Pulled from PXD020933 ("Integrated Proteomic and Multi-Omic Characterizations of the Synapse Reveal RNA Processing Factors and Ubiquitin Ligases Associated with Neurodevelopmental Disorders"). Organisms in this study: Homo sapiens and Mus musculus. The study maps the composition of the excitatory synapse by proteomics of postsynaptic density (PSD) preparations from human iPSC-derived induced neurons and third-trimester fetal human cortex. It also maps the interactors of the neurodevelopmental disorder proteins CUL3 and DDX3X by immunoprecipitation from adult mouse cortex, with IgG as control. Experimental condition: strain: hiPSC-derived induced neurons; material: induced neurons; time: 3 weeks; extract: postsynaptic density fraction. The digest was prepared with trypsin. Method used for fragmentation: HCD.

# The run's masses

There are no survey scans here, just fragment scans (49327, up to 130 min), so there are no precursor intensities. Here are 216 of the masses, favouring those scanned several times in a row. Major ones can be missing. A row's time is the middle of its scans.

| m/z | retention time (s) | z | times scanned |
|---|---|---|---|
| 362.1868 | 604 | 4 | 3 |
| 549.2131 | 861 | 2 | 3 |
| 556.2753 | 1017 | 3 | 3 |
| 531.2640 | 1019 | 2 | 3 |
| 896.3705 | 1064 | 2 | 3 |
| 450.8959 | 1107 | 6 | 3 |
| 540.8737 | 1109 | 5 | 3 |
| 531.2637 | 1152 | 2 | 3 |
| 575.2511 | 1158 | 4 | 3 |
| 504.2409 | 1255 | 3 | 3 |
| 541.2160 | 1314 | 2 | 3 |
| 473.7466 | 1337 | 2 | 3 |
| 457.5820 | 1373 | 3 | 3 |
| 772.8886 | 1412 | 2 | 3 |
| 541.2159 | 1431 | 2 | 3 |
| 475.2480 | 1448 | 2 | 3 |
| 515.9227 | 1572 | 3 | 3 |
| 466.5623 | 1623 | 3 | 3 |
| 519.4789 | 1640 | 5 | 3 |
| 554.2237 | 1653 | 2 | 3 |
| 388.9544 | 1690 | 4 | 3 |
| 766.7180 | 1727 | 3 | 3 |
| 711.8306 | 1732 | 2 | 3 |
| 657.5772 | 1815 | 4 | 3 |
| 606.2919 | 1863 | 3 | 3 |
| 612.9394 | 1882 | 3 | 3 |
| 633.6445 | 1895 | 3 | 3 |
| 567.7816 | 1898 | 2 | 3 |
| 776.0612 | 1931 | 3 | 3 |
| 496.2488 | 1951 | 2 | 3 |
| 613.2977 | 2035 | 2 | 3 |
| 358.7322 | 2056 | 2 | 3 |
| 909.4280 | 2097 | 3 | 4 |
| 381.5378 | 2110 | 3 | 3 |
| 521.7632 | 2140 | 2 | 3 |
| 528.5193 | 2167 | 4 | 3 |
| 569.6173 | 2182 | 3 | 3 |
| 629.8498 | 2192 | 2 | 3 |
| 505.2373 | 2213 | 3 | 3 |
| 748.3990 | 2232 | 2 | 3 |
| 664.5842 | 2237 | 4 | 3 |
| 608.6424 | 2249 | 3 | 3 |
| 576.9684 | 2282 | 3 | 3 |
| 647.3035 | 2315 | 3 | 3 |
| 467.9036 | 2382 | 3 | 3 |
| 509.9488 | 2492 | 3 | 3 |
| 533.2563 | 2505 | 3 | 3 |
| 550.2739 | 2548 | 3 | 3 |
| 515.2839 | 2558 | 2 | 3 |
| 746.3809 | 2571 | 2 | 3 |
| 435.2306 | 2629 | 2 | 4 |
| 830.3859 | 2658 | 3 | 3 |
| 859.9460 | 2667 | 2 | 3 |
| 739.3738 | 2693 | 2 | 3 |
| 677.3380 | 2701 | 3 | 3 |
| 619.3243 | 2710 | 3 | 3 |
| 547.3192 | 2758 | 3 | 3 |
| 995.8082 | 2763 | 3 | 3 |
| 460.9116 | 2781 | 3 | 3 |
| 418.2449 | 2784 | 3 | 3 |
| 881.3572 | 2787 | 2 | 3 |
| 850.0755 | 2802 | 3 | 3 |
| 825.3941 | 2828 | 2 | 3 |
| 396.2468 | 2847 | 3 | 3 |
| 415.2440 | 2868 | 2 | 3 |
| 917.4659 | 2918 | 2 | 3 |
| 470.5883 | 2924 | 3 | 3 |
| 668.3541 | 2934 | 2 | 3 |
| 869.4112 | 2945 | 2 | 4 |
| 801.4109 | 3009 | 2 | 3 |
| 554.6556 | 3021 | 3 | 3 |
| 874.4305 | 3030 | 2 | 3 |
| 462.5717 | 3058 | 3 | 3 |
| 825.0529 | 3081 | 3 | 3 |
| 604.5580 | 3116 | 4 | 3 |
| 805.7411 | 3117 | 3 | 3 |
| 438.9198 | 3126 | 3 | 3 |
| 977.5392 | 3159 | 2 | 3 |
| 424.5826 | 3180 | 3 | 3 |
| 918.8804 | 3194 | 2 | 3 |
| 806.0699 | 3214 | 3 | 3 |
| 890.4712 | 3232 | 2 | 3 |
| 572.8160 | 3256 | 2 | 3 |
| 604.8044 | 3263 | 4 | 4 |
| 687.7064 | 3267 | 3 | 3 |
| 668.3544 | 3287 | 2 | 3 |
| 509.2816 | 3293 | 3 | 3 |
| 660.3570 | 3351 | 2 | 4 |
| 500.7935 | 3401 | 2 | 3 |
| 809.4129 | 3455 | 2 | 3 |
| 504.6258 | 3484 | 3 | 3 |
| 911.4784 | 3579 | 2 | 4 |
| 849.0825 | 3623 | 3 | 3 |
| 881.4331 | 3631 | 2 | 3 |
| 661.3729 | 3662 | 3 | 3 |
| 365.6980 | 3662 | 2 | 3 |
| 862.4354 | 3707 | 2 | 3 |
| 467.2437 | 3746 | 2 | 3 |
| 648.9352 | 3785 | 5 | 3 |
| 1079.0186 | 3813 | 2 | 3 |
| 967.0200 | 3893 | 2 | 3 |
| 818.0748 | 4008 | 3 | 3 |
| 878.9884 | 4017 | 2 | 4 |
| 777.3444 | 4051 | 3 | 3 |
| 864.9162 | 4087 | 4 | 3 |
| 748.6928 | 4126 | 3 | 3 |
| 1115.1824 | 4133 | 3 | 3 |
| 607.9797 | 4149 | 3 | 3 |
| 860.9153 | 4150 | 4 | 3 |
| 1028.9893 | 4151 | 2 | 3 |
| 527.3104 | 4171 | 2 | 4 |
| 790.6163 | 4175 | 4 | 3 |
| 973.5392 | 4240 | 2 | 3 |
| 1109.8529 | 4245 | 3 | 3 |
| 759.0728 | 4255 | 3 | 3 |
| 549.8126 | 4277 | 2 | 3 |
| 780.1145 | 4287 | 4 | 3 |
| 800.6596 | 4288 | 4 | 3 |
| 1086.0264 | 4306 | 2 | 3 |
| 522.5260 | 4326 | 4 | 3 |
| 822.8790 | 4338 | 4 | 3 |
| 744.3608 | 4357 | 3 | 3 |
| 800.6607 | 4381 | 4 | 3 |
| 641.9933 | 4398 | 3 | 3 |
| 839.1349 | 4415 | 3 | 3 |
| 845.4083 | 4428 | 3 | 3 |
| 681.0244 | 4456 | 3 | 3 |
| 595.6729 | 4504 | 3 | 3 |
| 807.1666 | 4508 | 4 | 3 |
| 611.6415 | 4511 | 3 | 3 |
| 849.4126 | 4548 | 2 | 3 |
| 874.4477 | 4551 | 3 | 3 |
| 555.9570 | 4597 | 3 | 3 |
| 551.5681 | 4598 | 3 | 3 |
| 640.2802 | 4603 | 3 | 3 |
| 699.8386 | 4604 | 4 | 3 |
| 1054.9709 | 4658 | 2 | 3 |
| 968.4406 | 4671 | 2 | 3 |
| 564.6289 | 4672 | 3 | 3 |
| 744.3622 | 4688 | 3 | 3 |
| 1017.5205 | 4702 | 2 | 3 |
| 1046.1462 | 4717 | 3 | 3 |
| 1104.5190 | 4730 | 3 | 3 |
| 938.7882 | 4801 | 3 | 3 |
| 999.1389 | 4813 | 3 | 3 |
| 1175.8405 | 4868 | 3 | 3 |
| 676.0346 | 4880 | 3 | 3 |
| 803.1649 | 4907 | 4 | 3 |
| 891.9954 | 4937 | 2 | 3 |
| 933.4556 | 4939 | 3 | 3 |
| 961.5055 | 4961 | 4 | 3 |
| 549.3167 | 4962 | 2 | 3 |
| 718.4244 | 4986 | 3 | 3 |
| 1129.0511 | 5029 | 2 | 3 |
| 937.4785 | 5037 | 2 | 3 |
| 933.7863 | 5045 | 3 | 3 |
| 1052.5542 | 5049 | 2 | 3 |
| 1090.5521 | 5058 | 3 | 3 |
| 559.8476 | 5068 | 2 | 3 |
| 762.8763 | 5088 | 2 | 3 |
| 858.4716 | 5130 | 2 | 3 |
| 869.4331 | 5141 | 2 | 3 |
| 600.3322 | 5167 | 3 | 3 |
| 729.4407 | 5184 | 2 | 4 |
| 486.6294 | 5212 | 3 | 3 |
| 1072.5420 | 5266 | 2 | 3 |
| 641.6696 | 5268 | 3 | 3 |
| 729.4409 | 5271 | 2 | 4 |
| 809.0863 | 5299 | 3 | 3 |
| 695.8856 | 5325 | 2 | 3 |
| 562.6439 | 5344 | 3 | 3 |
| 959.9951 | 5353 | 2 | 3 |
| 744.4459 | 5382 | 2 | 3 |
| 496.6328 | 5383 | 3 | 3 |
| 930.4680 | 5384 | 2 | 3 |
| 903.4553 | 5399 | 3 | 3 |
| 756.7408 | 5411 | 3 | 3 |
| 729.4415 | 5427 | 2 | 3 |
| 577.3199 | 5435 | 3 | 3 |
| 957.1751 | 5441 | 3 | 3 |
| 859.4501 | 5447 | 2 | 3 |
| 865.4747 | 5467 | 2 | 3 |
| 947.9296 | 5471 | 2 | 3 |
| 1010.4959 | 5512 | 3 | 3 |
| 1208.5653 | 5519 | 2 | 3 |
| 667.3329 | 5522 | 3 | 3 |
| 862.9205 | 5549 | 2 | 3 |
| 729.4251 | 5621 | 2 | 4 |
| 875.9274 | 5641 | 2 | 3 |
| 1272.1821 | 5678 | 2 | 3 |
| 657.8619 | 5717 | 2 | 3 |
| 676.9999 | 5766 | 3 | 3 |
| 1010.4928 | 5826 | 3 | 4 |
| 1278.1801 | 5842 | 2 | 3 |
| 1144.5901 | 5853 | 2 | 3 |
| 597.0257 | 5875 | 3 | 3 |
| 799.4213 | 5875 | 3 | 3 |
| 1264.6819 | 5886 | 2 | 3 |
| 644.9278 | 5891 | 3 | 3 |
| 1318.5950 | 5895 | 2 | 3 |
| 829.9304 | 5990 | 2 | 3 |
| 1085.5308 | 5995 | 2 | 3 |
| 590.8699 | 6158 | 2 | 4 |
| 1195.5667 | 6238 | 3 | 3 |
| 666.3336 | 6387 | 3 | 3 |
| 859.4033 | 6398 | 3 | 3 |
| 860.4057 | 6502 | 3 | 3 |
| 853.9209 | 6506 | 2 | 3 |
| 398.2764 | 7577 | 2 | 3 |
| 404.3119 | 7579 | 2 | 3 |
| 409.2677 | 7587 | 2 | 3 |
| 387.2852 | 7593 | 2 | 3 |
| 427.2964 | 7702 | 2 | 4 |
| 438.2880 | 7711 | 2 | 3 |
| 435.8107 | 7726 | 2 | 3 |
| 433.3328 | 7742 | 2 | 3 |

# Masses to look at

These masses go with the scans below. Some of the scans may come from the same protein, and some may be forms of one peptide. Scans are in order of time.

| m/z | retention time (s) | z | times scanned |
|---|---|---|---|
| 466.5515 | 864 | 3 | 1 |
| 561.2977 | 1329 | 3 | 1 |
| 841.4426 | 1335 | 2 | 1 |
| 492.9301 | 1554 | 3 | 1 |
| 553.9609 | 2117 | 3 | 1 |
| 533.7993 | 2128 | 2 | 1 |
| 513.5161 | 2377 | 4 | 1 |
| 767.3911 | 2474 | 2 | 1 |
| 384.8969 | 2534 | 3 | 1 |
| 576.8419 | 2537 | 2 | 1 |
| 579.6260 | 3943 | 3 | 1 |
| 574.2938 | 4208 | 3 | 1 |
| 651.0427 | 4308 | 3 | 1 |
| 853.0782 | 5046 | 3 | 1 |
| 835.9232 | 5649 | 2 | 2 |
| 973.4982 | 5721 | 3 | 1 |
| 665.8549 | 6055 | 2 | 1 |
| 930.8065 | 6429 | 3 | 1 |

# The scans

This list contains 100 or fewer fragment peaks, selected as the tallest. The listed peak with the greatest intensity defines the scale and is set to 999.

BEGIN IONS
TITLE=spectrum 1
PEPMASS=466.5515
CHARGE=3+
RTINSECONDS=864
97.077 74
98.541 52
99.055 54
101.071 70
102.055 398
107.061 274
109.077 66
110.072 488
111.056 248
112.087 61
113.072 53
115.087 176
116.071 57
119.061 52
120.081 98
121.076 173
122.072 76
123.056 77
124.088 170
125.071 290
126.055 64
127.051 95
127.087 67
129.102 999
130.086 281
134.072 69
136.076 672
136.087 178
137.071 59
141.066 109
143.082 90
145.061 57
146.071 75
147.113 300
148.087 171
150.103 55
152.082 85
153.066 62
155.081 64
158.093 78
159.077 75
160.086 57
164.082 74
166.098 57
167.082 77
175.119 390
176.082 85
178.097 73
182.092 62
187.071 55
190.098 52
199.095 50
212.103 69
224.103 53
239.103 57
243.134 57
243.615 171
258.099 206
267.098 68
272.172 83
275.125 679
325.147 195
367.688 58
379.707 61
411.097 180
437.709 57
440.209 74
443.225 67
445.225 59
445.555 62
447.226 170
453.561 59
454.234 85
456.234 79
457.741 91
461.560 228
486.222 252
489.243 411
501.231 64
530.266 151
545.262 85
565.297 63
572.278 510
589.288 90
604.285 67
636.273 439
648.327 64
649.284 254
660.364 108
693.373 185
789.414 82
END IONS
Candidate sequences:
- HHPNYLM(+15.99)ANER, very strong, 99%
Marked peaks:
102.055  imm(E)
110.072  imm(H)
112.087  imm(R-NH3)
136.076  imm(Y)
158.093  y1-NH3
175.119  y1
243.615  b4++
275.125  b2
325.147  b5++
486.222  b4
489.243  y4
572.278  y5-CH4SO
636.273  y5
649.284  b5

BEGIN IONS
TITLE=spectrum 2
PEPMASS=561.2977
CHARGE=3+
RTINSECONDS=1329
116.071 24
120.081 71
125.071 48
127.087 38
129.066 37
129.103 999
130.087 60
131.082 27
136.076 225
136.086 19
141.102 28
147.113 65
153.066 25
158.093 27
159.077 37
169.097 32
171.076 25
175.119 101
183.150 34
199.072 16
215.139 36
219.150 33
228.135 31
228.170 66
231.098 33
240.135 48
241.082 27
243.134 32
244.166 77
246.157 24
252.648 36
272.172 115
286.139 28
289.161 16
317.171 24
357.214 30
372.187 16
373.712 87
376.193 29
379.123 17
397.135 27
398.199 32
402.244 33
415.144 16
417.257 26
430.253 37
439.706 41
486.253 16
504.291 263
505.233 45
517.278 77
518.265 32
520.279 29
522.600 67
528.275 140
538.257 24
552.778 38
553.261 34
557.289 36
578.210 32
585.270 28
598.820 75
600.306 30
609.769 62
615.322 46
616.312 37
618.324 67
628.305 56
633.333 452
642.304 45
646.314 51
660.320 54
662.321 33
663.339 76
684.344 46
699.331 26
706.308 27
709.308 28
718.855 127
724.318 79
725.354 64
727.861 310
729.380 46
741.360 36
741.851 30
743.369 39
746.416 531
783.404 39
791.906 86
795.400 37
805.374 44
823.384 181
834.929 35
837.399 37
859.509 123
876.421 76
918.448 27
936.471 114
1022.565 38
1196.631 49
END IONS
Candidate sequences:
- VKEESSYILESNRK, weak, 50%
- VKEESSYLLESNRK, weak, 50%
Marked peaks (top candidate):
129.103  y1-H2O
130.087  y1-NH3
136.076  imm(Y)
147.113  y1
215.139  internal LE-CO
228.170  b2
243.134  internal LE
252.648  y4++
317.171  y5++
357.214  b3
373.712  y6++
417.257  y3
430.253  y7++
486.253  b4
504.291  y4
528.275  y13+++
598.820  y10++
615.322  y5-H2O
616.312  y5-NH3
633.333  y5
642.304  b6-H2O
660.320  b6
663.339  y11++
718.855  y12-H2O++
727.861  y12++
729.380  y6-NH3
746.416  y6
783.404  y13-NH3++
791.906  y13++
805.374  b7-H2O
823.384  b7
859.509  y7
918.448  b8-H2O
936.471  b8
1022.565  y8
1196.631  y10

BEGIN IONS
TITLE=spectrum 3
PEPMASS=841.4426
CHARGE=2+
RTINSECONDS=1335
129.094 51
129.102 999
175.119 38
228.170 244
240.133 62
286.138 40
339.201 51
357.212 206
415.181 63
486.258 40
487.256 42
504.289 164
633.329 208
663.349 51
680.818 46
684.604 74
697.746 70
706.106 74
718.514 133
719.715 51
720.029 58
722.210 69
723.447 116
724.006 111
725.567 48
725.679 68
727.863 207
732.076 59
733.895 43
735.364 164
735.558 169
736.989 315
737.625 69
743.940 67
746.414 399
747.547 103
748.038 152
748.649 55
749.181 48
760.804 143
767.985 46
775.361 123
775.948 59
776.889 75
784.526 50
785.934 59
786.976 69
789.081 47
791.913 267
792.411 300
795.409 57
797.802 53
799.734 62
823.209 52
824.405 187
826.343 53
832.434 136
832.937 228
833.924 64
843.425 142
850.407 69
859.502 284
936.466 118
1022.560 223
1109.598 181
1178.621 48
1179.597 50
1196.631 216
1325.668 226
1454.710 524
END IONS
Candidate sequences:
- VKEESSYILESNRK, weak, 50%
- VKEESSYLLESNRK, weak, 50%
Marked peaks (top candidate):
129.102  y1-H2O
228.170  b2
339.201  b3-H2O
357.212  b3
486.258  b4
487.256  y4-NH3
504.289  y4
633.329  y5
663.349  y11++
727.863  y12++
746.414  y6
791.913  y13++
792.411  y13++ isotope
832.434  precursor-H2O++
832.937  precursor-NH3++
859.502  y7
936.466  b8
1022.560  y8
1109.598  y9
1178.621  y10-H2O
1179.597  y10-NH3
1196.631  y10
1325.668  y11
1454.710  y12

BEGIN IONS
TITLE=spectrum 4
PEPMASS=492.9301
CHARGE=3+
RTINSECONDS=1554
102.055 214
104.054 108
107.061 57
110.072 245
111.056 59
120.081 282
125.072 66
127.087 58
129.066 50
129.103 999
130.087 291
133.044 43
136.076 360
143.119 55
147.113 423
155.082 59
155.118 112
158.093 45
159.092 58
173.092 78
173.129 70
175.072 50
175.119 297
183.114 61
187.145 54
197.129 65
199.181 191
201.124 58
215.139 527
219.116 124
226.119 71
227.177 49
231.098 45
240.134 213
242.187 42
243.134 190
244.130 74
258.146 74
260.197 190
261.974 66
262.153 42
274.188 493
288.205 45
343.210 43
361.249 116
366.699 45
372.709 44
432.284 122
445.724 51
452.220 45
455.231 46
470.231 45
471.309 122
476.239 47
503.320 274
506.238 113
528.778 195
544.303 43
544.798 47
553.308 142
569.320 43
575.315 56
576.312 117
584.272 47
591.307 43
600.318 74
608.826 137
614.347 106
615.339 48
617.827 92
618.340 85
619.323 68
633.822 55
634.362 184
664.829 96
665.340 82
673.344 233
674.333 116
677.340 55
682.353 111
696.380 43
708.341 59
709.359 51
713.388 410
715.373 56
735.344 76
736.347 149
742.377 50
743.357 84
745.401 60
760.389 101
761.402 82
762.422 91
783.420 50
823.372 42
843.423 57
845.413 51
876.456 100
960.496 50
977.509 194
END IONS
Candidate sequences:
- LEEKTNQMAATIK, very strong, 99%
Marked peaks:
102.055  imm(E)
104.054  imm(M)
129.103  y1-H2O
130.087  y1-NH3
147.113  y1
215.139  a2
226.119  internal AAT-H2O
242.187  y2-H2O
243.134  b2
244.130  internal AAT
260.197  y2
361.249  y3
372.709  y7-H2O++
432.284  y4
503.320  y5
544.303  y10-H2O++
544.798  y10-NH3++
553.308  y10++
608.826  y11-H2O++
617.827  y11++
634.362  y6
673.344  y12-H2O++
682.353  y12++
715.373  b6
745.401  y7-NH3
762.422  y7
843.423  b7
876.456  y8
960.496  y9-NH3
977.509  y9

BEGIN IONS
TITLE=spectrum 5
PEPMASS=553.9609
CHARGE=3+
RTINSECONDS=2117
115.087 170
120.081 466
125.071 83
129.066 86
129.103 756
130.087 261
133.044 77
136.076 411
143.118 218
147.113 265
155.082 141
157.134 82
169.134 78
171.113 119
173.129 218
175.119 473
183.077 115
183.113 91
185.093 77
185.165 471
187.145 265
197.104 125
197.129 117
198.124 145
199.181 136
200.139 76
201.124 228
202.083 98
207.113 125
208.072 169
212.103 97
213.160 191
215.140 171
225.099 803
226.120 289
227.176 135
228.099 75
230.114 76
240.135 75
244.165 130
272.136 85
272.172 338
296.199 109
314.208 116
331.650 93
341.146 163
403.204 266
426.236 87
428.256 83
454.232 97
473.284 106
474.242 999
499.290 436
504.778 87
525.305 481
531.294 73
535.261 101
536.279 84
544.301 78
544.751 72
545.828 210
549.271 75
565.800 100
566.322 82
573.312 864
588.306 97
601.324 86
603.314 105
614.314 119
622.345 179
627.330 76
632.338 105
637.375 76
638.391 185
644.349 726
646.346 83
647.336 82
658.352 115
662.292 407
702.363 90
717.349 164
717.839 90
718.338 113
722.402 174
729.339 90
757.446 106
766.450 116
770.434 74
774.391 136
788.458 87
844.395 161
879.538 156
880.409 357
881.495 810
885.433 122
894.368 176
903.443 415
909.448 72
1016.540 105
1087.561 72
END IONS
Candidate sequences:
- SNTKLTEELAVANNR, very strong, 99%
Marked peaks:
175.119  y1
202.083  b2
207.113  b4-H2O++
272.136  y2-NH3
403.204  y3
474.242  y4
544.301  b5
573.312  y5
627.330  y6-NH3
644.349  y6
774.391  b7
885.433  b8-H2O
903.443  b8
1016.540  b9
1087.561  b10

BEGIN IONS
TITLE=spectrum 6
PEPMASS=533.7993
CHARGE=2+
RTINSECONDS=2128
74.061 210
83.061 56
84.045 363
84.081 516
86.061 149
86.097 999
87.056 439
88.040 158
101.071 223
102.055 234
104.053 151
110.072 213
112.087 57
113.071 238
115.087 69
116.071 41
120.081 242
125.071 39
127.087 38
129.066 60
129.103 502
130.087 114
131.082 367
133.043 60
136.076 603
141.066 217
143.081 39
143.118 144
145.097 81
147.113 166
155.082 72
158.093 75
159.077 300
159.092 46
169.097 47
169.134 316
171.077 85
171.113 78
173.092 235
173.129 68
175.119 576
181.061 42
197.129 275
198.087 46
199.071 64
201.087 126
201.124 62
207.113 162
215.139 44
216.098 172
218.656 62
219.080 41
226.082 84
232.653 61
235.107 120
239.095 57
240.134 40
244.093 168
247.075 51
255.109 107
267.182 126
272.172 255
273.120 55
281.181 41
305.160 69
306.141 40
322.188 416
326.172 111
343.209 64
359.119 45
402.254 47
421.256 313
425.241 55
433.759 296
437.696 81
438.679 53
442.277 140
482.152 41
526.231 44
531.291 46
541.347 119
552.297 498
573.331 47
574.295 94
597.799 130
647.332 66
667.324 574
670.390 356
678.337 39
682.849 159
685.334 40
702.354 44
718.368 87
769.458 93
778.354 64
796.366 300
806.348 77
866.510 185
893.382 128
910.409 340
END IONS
Candidate sequences:
- AEPVEVVAPR, very strong, 99%
Marked peaks:
84.045  imm(E-H2O)
102.055  imm(E)
112.087  imm(R-NH3)
158.093  y1-NH3
173.092  a2
175.119  y1
201.087  b2
272.172  y2
343.209  y3
425.241  y8-NH3++
433.759  y8++
442.277  y4
541.347  y5
670.390  y6
769.458  y7
866.510  y8
Probable co-eluting peptide: GTNEDMVFR/2 at m/z 534.74, with b2 159.077, b3 273.120, y2 322.188, y3 421.256, y4 552.297, y5 667.324, y6 796.366, y7 910.409

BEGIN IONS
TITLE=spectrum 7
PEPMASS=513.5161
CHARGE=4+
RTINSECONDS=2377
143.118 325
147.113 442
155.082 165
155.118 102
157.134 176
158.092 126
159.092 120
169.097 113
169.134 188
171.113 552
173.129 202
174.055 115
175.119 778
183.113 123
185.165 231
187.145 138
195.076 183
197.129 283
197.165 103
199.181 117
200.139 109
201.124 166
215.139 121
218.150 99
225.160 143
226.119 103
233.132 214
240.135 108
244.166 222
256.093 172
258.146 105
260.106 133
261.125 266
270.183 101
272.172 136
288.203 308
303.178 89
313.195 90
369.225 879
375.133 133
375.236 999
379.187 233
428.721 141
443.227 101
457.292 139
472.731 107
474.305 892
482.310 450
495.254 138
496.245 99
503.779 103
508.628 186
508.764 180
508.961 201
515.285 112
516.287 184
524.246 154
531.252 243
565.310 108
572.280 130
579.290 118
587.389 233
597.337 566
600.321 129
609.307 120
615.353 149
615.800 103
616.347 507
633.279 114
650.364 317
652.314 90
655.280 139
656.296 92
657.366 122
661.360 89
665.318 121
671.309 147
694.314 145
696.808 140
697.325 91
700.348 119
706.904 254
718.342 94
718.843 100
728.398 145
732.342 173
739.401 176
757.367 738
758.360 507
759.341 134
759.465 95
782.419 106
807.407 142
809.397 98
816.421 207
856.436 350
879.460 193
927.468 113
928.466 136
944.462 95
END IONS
Candidate sequences:
- M(+15.99)LEKDVC(+57.02)EKQDALVSLR at M+1, moderate, 80%
Marked peaks:
158.092  y1-NH3
175.119  y1
197.129  b2-CH4SO
233.132  a2
261.125  b2
288.203  y2
375.133  internal DVC(+57.02)
375.236  y3
443.227  internal KQDA
474.305  y4
508.764  precursor-H2O++++
587.389  y5
696.808  b11++

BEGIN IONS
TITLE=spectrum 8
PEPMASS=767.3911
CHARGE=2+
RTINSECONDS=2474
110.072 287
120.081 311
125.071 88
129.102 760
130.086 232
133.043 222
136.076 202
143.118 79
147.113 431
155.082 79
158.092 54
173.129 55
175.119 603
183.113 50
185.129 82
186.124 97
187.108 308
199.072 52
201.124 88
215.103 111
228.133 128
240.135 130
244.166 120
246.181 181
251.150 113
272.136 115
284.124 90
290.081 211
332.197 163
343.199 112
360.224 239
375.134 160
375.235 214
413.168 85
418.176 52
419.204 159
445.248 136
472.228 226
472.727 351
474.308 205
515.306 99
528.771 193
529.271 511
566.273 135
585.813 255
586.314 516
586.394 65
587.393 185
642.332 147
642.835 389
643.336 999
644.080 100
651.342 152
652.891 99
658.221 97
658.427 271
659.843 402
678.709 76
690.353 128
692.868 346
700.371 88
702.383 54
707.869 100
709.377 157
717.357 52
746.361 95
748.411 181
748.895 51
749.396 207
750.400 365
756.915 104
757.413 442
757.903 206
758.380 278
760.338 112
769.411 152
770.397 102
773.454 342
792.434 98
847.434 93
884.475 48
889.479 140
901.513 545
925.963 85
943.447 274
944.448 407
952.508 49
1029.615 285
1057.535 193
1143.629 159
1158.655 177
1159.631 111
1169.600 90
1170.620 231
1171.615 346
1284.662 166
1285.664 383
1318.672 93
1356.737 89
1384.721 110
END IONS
Candidate sequences:
- DVC(+57.02)EKQDALVSLR at M+1, very strong, 99%
Marked peaks:
133.043  imm(C(cam))
158.092  y1-NH3
175.119  y1
187.108  a2
215.103  b2
375.134  b3
375.235  y3
418.176  internal C(+57.02)EK
474.308  y4
515.306  y9++
587.393  y5
651.342  y11-NH3++
658.427  y6
659.843  y11++
700.371  y12-H2O++
709.377  y12++
758.380  precursor-NH3++
760.338  b6
773.454  y7
884.475  y8-NH3
901.513  y8
1029.615  y9
1158.655  y10
1318.672  y11

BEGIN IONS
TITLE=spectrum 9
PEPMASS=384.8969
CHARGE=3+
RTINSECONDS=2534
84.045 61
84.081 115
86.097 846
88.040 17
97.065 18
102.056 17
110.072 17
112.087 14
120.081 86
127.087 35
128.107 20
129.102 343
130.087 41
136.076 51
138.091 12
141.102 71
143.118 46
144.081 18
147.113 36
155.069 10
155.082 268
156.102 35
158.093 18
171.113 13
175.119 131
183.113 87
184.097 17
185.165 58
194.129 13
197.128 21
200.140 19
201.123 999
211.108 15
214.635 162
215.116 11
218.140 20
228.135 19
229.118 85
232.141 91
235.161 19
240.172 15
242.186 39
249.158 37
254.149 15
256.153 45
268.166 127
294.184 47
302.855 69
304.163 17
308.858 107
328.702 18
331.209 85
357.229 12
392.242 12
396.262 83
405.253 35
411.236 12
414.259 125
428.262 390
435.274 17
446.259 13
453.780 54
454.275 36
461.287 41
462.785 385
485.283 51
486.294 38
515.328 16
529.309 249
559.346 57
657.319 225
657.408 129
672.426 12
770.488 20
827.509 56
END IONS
Candidate sequences:
- DLPGLKTPVGR, very strong, 99%
Marked peaks:
84.081  imm(K-NH3)
86.097  imm(L/I)
88.040  a1
112.087  imm(R-NH3)
127.087  internal PG-CO
143.118  internal GL-CO
155.082  internal PG
158.093  y1-NH3
171.113  internal GL
175.119  y1
197.128  internal PV
201.123  a2
211.108  b2-H2O
214.635  y4++
215.116  y2-NH3
229.118  b2
232.141  y2
242.186  internal LK
254.149  internal PVG
256.153  y5-H2O++
268.166  internal LPG
308.858  y9+++
331.209  y3
396.262  internal PGLK
405.253  y8-H2O++
411.236  y4-NH3
414.259  y8++
428.262  y4
453.780  y9-H2O++
454.275  y9-NH3++
462.785  y9++
529.309  y5
657.408  y6
770.488  y7
827.509  y8

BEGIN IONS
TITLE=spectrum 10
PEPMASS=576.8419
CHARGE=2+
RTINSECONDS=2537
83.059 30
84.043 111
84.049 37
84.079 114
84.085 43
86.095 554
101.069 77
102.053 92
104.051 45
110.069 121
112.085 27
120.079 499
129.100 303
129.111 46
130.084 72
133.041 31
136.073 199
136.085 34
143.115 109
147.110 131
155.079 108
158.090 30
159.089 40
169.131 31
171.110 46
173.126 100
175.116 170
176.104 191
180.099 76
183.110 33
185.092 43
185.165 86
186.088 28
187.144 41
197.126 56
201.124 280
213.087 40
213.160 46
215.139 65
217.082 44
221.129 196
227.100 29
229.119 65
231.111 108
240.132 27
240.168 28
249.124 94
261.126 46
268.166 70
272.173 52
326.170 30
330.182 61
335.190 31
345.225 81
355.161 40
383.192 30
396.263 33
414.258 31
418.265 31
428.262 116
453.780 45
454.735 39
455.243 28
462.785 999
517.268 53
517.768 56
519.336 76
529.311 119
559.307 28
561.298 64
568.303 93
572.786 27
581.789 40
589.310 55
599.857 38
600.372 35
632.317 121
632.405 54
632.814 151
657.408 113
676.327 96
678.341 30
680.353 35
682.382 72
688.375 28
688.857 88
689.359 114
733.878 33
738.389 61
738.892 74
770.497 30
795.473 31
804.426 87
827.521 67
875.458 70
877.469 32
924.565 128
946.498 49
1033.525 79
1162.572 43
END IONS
The same neutral mass as scan 9, in a different charge state and at about the same time. Shared peaks include that scan's y1, y4, y5, y6, y7, y8, y8++ and y9++.
Candidate sequences:
- DLPGLKTPVGR, very strong, 99%
Marked peaks:
84.079  imm(K-NH3)
86.095  imm(L/I)
158.090  y1-NH3
175.116  y1
201.124  a2
229.119  b2
268.166  internal LPG
326.170  b3
383.192  b4
396.263  internal PGLK
414.258  y8++
428.262  y4
453.780  y9-H2O++
462.785  y9++
519.336  y10++
529.311  y5
657.408  y6
770.497  y7
827.521  y8
924.565  y9

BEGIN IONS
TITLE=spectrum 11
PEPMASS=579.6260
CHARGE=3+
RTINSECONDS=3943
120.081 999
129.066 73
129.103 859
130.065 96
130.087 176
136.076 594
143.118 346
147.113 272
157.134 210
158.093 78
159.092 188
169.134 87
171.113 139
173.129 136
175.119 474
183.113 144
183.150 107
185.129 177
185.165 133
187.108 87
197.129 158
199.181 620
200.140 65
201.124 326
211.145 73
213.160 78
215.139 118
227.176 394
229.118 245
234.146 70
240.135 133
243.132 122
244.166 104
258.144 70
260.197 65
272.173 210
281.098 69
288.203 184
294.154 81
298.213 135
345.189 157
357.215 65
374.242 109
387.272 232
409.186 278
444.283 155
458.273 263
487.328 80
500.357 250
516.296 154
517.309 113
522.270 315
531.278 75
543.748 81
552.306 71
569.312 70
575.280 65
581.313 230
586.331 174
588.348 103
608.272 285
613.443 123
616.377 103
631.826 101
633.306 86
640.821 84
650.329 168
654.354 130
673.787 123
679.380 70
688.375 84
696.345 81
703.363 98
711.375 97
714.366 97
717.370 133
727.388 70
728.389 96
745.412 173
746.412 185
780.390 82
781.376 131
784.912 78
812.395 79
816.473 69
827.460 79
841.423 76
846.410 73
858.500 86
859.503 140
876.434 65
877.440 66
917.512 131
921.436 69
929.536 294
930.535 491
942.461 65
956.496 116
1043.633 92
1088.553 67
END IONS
Candidate sequences:
- LDVEKELEMQISM(+15.99)R, very strong, 99%
Marked peaks:
158.093  y1-NH3
175.119  y1
201.124  a2
229.118  b2
345.189  y3-CH4SO
409.186  y3
458.273  y4-CH4SO
522.270  y4
586.331  y5-CH4SO
633.306  y5-NH3
640.821  y10++
650.329  y5
714.366  b6
717.370  y6-CH4SO
780.390  y13-CH4SO++
781.376  y6
812.395  y13++
827.460  b7
846.410  y7-CH4SO
956.496  b8

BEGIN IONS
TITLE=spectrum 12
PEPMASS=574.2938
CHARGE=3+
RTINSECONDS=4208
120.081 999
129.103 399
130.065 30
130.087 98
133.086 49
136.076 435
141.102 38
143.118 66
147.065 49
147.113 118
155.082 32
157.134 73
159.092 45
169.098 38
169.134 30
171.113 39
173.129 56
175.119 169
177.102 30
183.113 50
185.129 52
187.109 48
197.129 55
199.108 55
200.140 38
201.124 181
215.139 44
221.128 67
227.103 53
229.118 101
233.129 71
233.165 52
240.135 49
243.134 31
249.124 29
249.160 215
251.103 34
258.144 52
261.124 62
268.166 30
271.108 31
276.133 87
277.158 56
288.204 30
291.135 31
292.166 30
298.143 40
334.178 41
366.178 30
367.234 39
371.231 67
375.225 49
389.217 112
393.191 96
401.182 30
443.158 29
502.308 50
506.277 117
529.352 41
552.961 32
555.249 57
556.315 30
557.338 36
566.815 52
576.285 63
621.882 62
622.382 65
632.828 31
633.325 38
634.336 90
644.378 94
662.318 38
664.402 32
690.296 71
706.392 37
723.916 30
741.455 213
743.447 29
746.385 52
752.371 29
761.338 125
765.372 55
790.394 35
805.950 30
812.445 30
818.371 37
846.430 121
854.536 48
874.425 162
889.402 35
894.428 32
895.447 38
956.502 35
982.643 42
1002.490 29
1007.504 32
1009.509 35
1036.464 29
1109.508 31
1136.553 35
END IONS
Relative to scan 11, this peptide measures about 16.00 Da lighter. Shared peaks include that scan's b2, b8 and y1. Moved by the same mass, divided by the ion's charge: that scan's y3 to 393.191, y4 to 506.277, y5 to 634.336, y6 to 765.372, y10++ to 632.828.
Candidate sequences:
- LDVEKELEMQISMR, strong, 90%
Marked peaks:
175.119  y1
201.124  a2
229.118  b2
393.191  y3
506.277  y4
632.828  y10++
633.325  y10++ isotope
634.336  y5
765.372  y6
894.428  y7
956.502  b8
1007.504  y8
1136.553  y9
Probable co-eluting peptide: LYGFPYKIPAVVVEK/3 at m/z 575.00, with y1 147.113, b2 277.158, b3 334.178, y3 375.225, y7 741.455, y8 854.536

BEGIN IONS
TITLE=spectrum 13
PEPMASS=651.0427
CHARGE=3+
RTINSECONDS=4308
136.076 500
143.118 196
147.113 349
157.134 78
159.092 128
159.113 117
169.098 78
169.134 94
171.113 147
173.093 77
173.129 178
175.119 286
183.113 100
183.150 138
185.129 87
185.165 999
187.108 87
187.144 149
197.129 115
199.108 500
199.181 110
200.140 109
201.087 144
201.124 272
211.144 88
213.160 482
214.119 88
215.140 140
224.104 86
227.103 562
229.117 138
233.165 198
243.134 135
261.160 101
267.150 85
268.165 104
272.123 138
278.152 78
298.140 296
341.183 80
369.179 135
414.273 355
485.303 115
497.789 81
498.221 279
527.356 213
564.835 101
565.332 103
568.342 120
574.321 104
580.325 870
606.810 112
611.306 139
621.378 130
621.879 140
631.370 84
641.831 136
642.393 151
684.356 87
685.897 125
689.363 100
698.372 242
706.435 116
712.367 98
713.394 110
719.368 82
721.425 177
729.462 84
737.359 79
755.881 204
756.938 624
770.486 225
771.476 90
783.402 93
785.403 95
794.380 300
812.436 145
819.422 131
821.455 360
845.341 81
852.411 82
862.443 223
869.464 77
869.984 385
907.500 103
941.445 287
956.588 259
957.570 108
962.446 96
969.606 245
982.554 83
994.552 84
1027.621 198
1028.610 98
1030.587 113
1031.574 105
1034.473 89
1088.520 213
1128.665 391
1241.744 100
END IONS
Candidate sequences:
- LVPEAAEITASVKDLPGLK, very strong, 99%
Marked peaks:
147.113  y1
159.113  y3++
185.165  a2
213.160  b2
268.165  internal LPG
272.123  internal EAA
298.140  internal PEA
369.179  internal PEAA
414.273  y4
498.221  internal PEAAE
527.356  y5
564.835  y11++
565.332  y11++ isotope
580.325  y17+++
611.306  internal PEAAEI
621.378  y12++
621.879  y12++ isotope
685.897  y13++
721.425  y14++
756.938  y15++
770.486  y7
821.455  y16++
869.984  y17++
956.588  y9
1027.621  y10
1128.665  y11
1241.744  y12

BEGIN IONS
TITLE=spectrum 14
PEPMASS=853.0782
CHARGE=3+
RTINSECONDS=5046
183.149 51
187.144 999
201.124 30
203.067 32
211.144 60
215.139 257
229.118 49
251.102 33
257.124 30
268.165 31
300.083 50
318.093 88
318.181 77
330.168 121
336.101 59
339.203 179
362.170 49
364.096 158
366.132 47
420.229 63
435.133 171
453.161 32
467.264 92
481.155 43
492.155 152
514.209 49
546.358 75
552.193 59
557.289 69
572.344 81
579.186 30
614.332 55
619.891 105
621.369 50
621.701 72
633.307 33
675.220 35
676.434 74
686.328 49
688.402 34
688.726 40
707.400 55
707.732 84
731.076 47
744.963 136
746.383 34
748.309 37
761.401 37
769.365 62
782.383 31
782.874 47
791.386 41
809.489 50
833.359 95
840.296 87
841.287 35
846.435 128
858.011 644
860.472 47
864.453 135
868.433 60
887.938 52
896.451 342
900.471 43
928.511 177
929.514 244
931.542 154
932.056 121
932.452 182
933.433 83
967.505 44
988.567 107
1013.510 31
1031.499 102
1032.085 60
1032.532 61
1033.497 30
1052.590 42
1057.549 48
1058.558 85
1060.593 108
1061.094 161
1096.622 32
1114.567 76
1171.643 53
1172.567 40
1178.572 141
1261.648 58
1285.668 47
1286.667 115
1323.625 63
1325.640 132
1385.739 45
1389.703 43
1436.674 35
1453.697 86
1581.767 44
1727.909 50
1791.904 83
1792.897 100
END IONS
Candidate sequences:
- TLDSDYAPLQQFFVVM(+15.99)EHC(+57.02)LK, very strong, 99%
Marked peaks:
187.144  a2
215.139  b2
300.083  internal DSD-H2O
318.093  internal DSD
330.168  b3
339.203  internal PLQ
366.132  internal SDY
420.229  y3
467.264  internal PLQQ
481.155  internal DSDY
514.209  b5-H2O
557.289  y4
614.332  internal PLQQF
686.328  y5
748.309  b7-H2O
761.401  internal PLQQFF
769.365  y6-CH4SO
782.383  y12-H2O++
782.874  y12-NH3++
791.386  y12++
833.359  y6
864.453  y14-CH4SO++
868.433  y7-CH4SO
887.938  y14-NH3++
896.451  y14++
967.505  y8-CH4SO
1013.510  y16++
1031.499  y8
1114.567  y9-CH4SO
1178.572  y9
1261.648  y10-CH4SO
1325.640  y10
1389.703  y11-CH4SO
1436.674  y11-NH3
1453.697  y11
1581.767  y12
1791.904  y14
1792.897  y14 isotope

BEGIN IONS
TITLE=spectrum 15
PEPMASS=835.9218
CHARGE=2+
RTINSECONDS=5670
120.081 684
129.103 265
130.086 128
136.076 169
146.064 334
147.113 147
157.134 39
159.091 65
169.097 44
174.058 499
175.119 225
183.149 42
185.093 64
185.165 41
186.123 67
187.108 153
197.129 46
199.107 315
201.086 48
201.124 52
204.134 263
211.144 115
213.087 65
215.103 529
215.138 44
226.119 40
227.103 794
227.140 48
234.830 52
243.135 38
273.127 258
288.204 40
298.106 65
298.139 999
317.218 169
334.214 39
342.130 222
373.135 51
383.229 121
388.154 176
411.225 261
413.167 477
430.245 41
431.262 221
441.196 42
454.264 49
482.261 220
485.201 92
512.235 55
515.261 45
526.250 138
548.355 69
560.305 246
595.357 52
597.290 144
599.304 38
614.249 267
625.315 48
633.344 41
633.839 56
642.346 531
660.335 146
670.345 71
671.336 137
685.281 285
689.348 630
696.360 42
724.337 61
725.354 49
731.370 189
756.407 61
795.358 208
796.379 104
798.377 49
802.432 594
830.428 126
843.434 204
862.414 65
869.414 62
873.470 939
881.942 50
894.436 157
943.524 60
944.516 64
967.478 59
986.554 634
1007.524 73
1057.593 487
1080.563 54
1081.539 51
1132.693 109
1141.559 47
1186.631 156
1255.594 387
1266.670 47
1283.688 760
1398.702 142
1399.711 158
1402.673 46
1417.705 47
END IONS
Candidate sequences:
- (+26.02)-M(+15.99)VDPEKPQLGMIDR, weak, 40%
Marked peaks:
146.064  a1
174.058  b1
175.119  y1
273.127  b2
342.130  internal DPE
388.154  b3
441.196  internal VDPE
485.201  b4
614.249  b5
633.344  y11-H2O++
633.839  y11-NH3++
642.346  y11++
724.337  b6-H2O
1057.593  y9
1186.631  y10
1266.670  y11-NH3
1283.688  y11
1398.702  y12
1399.711  y12 isotope

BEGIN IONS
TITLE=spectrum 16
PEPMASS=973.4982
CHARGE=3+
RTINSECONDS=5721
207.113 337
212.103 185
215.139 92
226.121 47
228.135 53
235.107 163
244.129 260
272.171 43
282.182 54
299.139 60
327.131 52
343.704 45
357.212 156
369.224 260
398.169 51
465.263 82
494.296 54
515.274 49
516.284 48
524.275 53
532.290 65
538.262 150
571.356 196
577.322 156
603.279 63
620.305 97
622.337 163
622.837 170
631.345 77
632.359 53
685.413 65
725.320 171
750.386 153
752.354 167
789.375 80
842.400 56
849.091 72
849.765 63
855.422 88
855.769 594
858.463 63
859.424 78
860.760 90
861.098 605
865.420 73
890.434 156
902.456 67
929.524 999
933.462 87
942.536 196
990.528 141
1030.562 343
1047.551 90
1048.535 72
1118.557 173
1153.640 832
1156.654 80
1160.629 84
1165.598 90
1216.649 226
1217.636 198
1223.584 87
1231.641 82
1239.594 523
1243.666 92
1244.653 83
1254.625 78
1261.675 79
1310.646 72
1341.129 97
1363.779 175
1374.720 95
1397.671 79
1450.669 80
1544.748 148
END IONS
Candidate sequences:
- KSQTTGFPSLITIFSAPNYLDVYNNK, strong, 90%
Marked peaks:
244.129  y2-NH3
515.274  b10-H2O++
524.275  b10++
538.262  y4
603.279  internal PNYLD
620.305  y10++
622.337  b12-H2O++
622.837  b12-NH3++
631.345  b12++
750.386  b7
752.354  y6
1047.551  b10
1160.629  b11
1239.594  y10
1243.666  b12-H2O
1244.653  b12-NH3
1261.675  b12
1310.646  y11
1397.671  y12
1544.748  y13
Probable co-eluting peptide: SGVISDTELQQALSNGTWTPFNPVTVR/3 at m/z 973.16, with b4 357.212, y5 571.356, y8 929.524, y9 1030.562, y10 1216.649, y12 1374.720

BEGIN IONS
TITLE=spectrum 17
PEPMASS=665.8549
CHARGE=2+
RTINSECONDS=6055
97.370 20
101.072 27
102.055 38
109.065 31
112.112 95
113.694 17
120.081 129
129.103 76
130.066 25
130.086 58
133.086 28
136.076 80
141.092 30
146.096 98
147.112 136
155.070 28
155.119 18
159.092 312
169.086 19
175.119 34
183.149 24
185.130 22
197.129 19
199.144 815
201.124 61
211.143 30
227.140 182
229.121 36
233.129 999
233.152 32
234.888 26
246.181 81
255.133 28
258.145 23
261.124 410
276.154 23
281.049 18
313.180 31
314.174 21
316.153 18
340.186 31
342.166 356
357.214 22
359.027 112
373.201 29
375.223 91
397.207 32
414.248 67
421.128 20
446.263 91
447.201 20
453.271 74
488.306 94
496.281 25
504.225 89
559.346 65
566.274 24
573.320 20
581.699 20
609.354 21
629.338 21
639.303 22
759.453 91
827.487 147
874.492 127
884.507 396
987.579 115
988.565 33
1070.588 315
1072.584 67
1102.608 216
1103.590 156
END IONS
Candidate sequences:
- (+26.02)-SFWGPLELVEK, moderate, 80%
Marked peaks:
102.055  imm(E)
120.081  imm(F)
129.103  y1-H2O
130.086  y1-NH3
147.112  y1
159.092  imm(W)
183.149  internal PL-CO
211.143  internal PL
233.129  a2
258.145  y2-H2O
261.124  b2
276.154  y2
340.186  internal PLE
357.214  y3-H2O
375.223  y3
397.207  internal GPLE
414.248  y7++
447.201  b3
453.271  internal PLEL
488.306  y4
504.225  b4
827.487  y7
884.507  y8
1070.588  y9

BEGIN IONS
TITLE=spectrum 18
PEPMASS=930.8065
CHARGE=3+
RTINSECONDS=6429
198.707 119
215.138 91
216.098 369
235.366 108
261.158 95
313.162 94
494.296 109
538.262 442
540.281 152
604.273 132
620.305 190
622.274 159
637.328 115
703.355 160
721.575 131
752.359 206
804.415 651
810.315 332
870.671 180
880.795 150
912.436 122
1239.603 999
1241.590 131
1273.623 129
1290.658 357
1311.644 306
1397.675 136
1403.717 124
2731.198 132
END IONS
Relative to scan 16, this peptide measures about 128.08 Da lighter. The peaks in common include scan 16's y4, y6, y10, y10++ and y12.
Candidate sequences:
- SQTTGFPSLITIFSAPNYLDVYNNK, strong, 90%
Marked peaks:
215.138  internal IT
216.098  b2
261.158  y2
538.262  y4
604.273  b6-H2O
620.305  y10++
637.328  y5
752.359  y6
1239.603  y10
1397.675  y12

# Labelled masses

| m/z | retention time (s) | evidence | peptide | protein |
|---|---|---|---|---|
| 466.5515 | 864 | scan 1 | HHPNYLM(+15.99)ANER | a variant or close relative of RUFY3 |
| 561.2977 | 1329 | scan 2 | VKEESSYILESNRK (I or L uncertain) | RUFY3 |
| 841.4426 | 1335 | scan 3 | VKEESSYILESNRK (I or L uncertain) | RUFY3 |
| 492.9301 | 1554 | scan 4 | LEEKTNQMAATIK | RUFY3 |
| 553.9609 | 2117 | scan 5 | SNTKLTEELAVANNR | RUFY3 |
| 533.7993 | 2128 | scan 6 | AEPVEVVAPR | PARP1 |
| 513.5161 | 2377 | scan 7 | M(+15.99)LEKDVC(+57.02)EKQDALVSLR at M+1 (uncertain) | RUFY3, if the peptide is right |
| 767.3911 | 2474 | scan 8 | DVC(+57.02)EKQDALVSLR at M+1 | RUFY3 |
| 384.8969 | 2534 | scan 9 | DLPGLKTPVGR | RUFY3 |
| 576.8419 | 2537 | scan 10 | DLPGLKTPVGR | RUFY3 |
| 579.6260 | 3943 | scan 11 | LDVEKELEMQISM(+15.99)R | RUFY3 |
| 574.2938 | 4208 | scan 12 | LDVEKELEMQISMR | RUFY3 |
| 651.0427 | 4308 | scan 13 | LVPEAAEITASVKDLPGLK | RUFY3 |
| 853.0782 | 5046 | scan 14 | TLDSDYAPLQQFFVVM(+15.99)EHC(+57.02)LK | RUFY3 |
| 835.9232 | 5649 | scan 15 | (+26.02)-M(+15.99)VDPEKPQLGMIDR (only a guess) | PARP1, if the peptide is right |
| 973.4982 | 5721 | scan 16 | KSQTTGFPSLITIFSAPNYLDVYNNK | PPP3CA (or a close relative) |
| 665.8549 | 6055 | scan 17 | (+26.02)-SFWGPLELVEK (uncertain) | RUFY3, if the peptide is right |
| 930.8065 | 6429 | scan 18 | SQTTGFPSLITIFSAPNYLDVYNNK | PPP3CA (or a close relative) |

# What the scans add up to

- Scans 1, 2, 3, 4, 5, 8, 9, 10, 11, 12, 13 and 14: 9 peptides of Protein RUFY3 (RUFY3, Q7L099) or of its close relatives. Scans 7 and 17 may belong here too.
- Scans 16 and 18: 2 peptides of Protein phosphatase 3 catalytic subunit alpha (PPP3CA, Q08209). These scans cover residues 293-318 of its 521 residues. Each could also come from a close relative.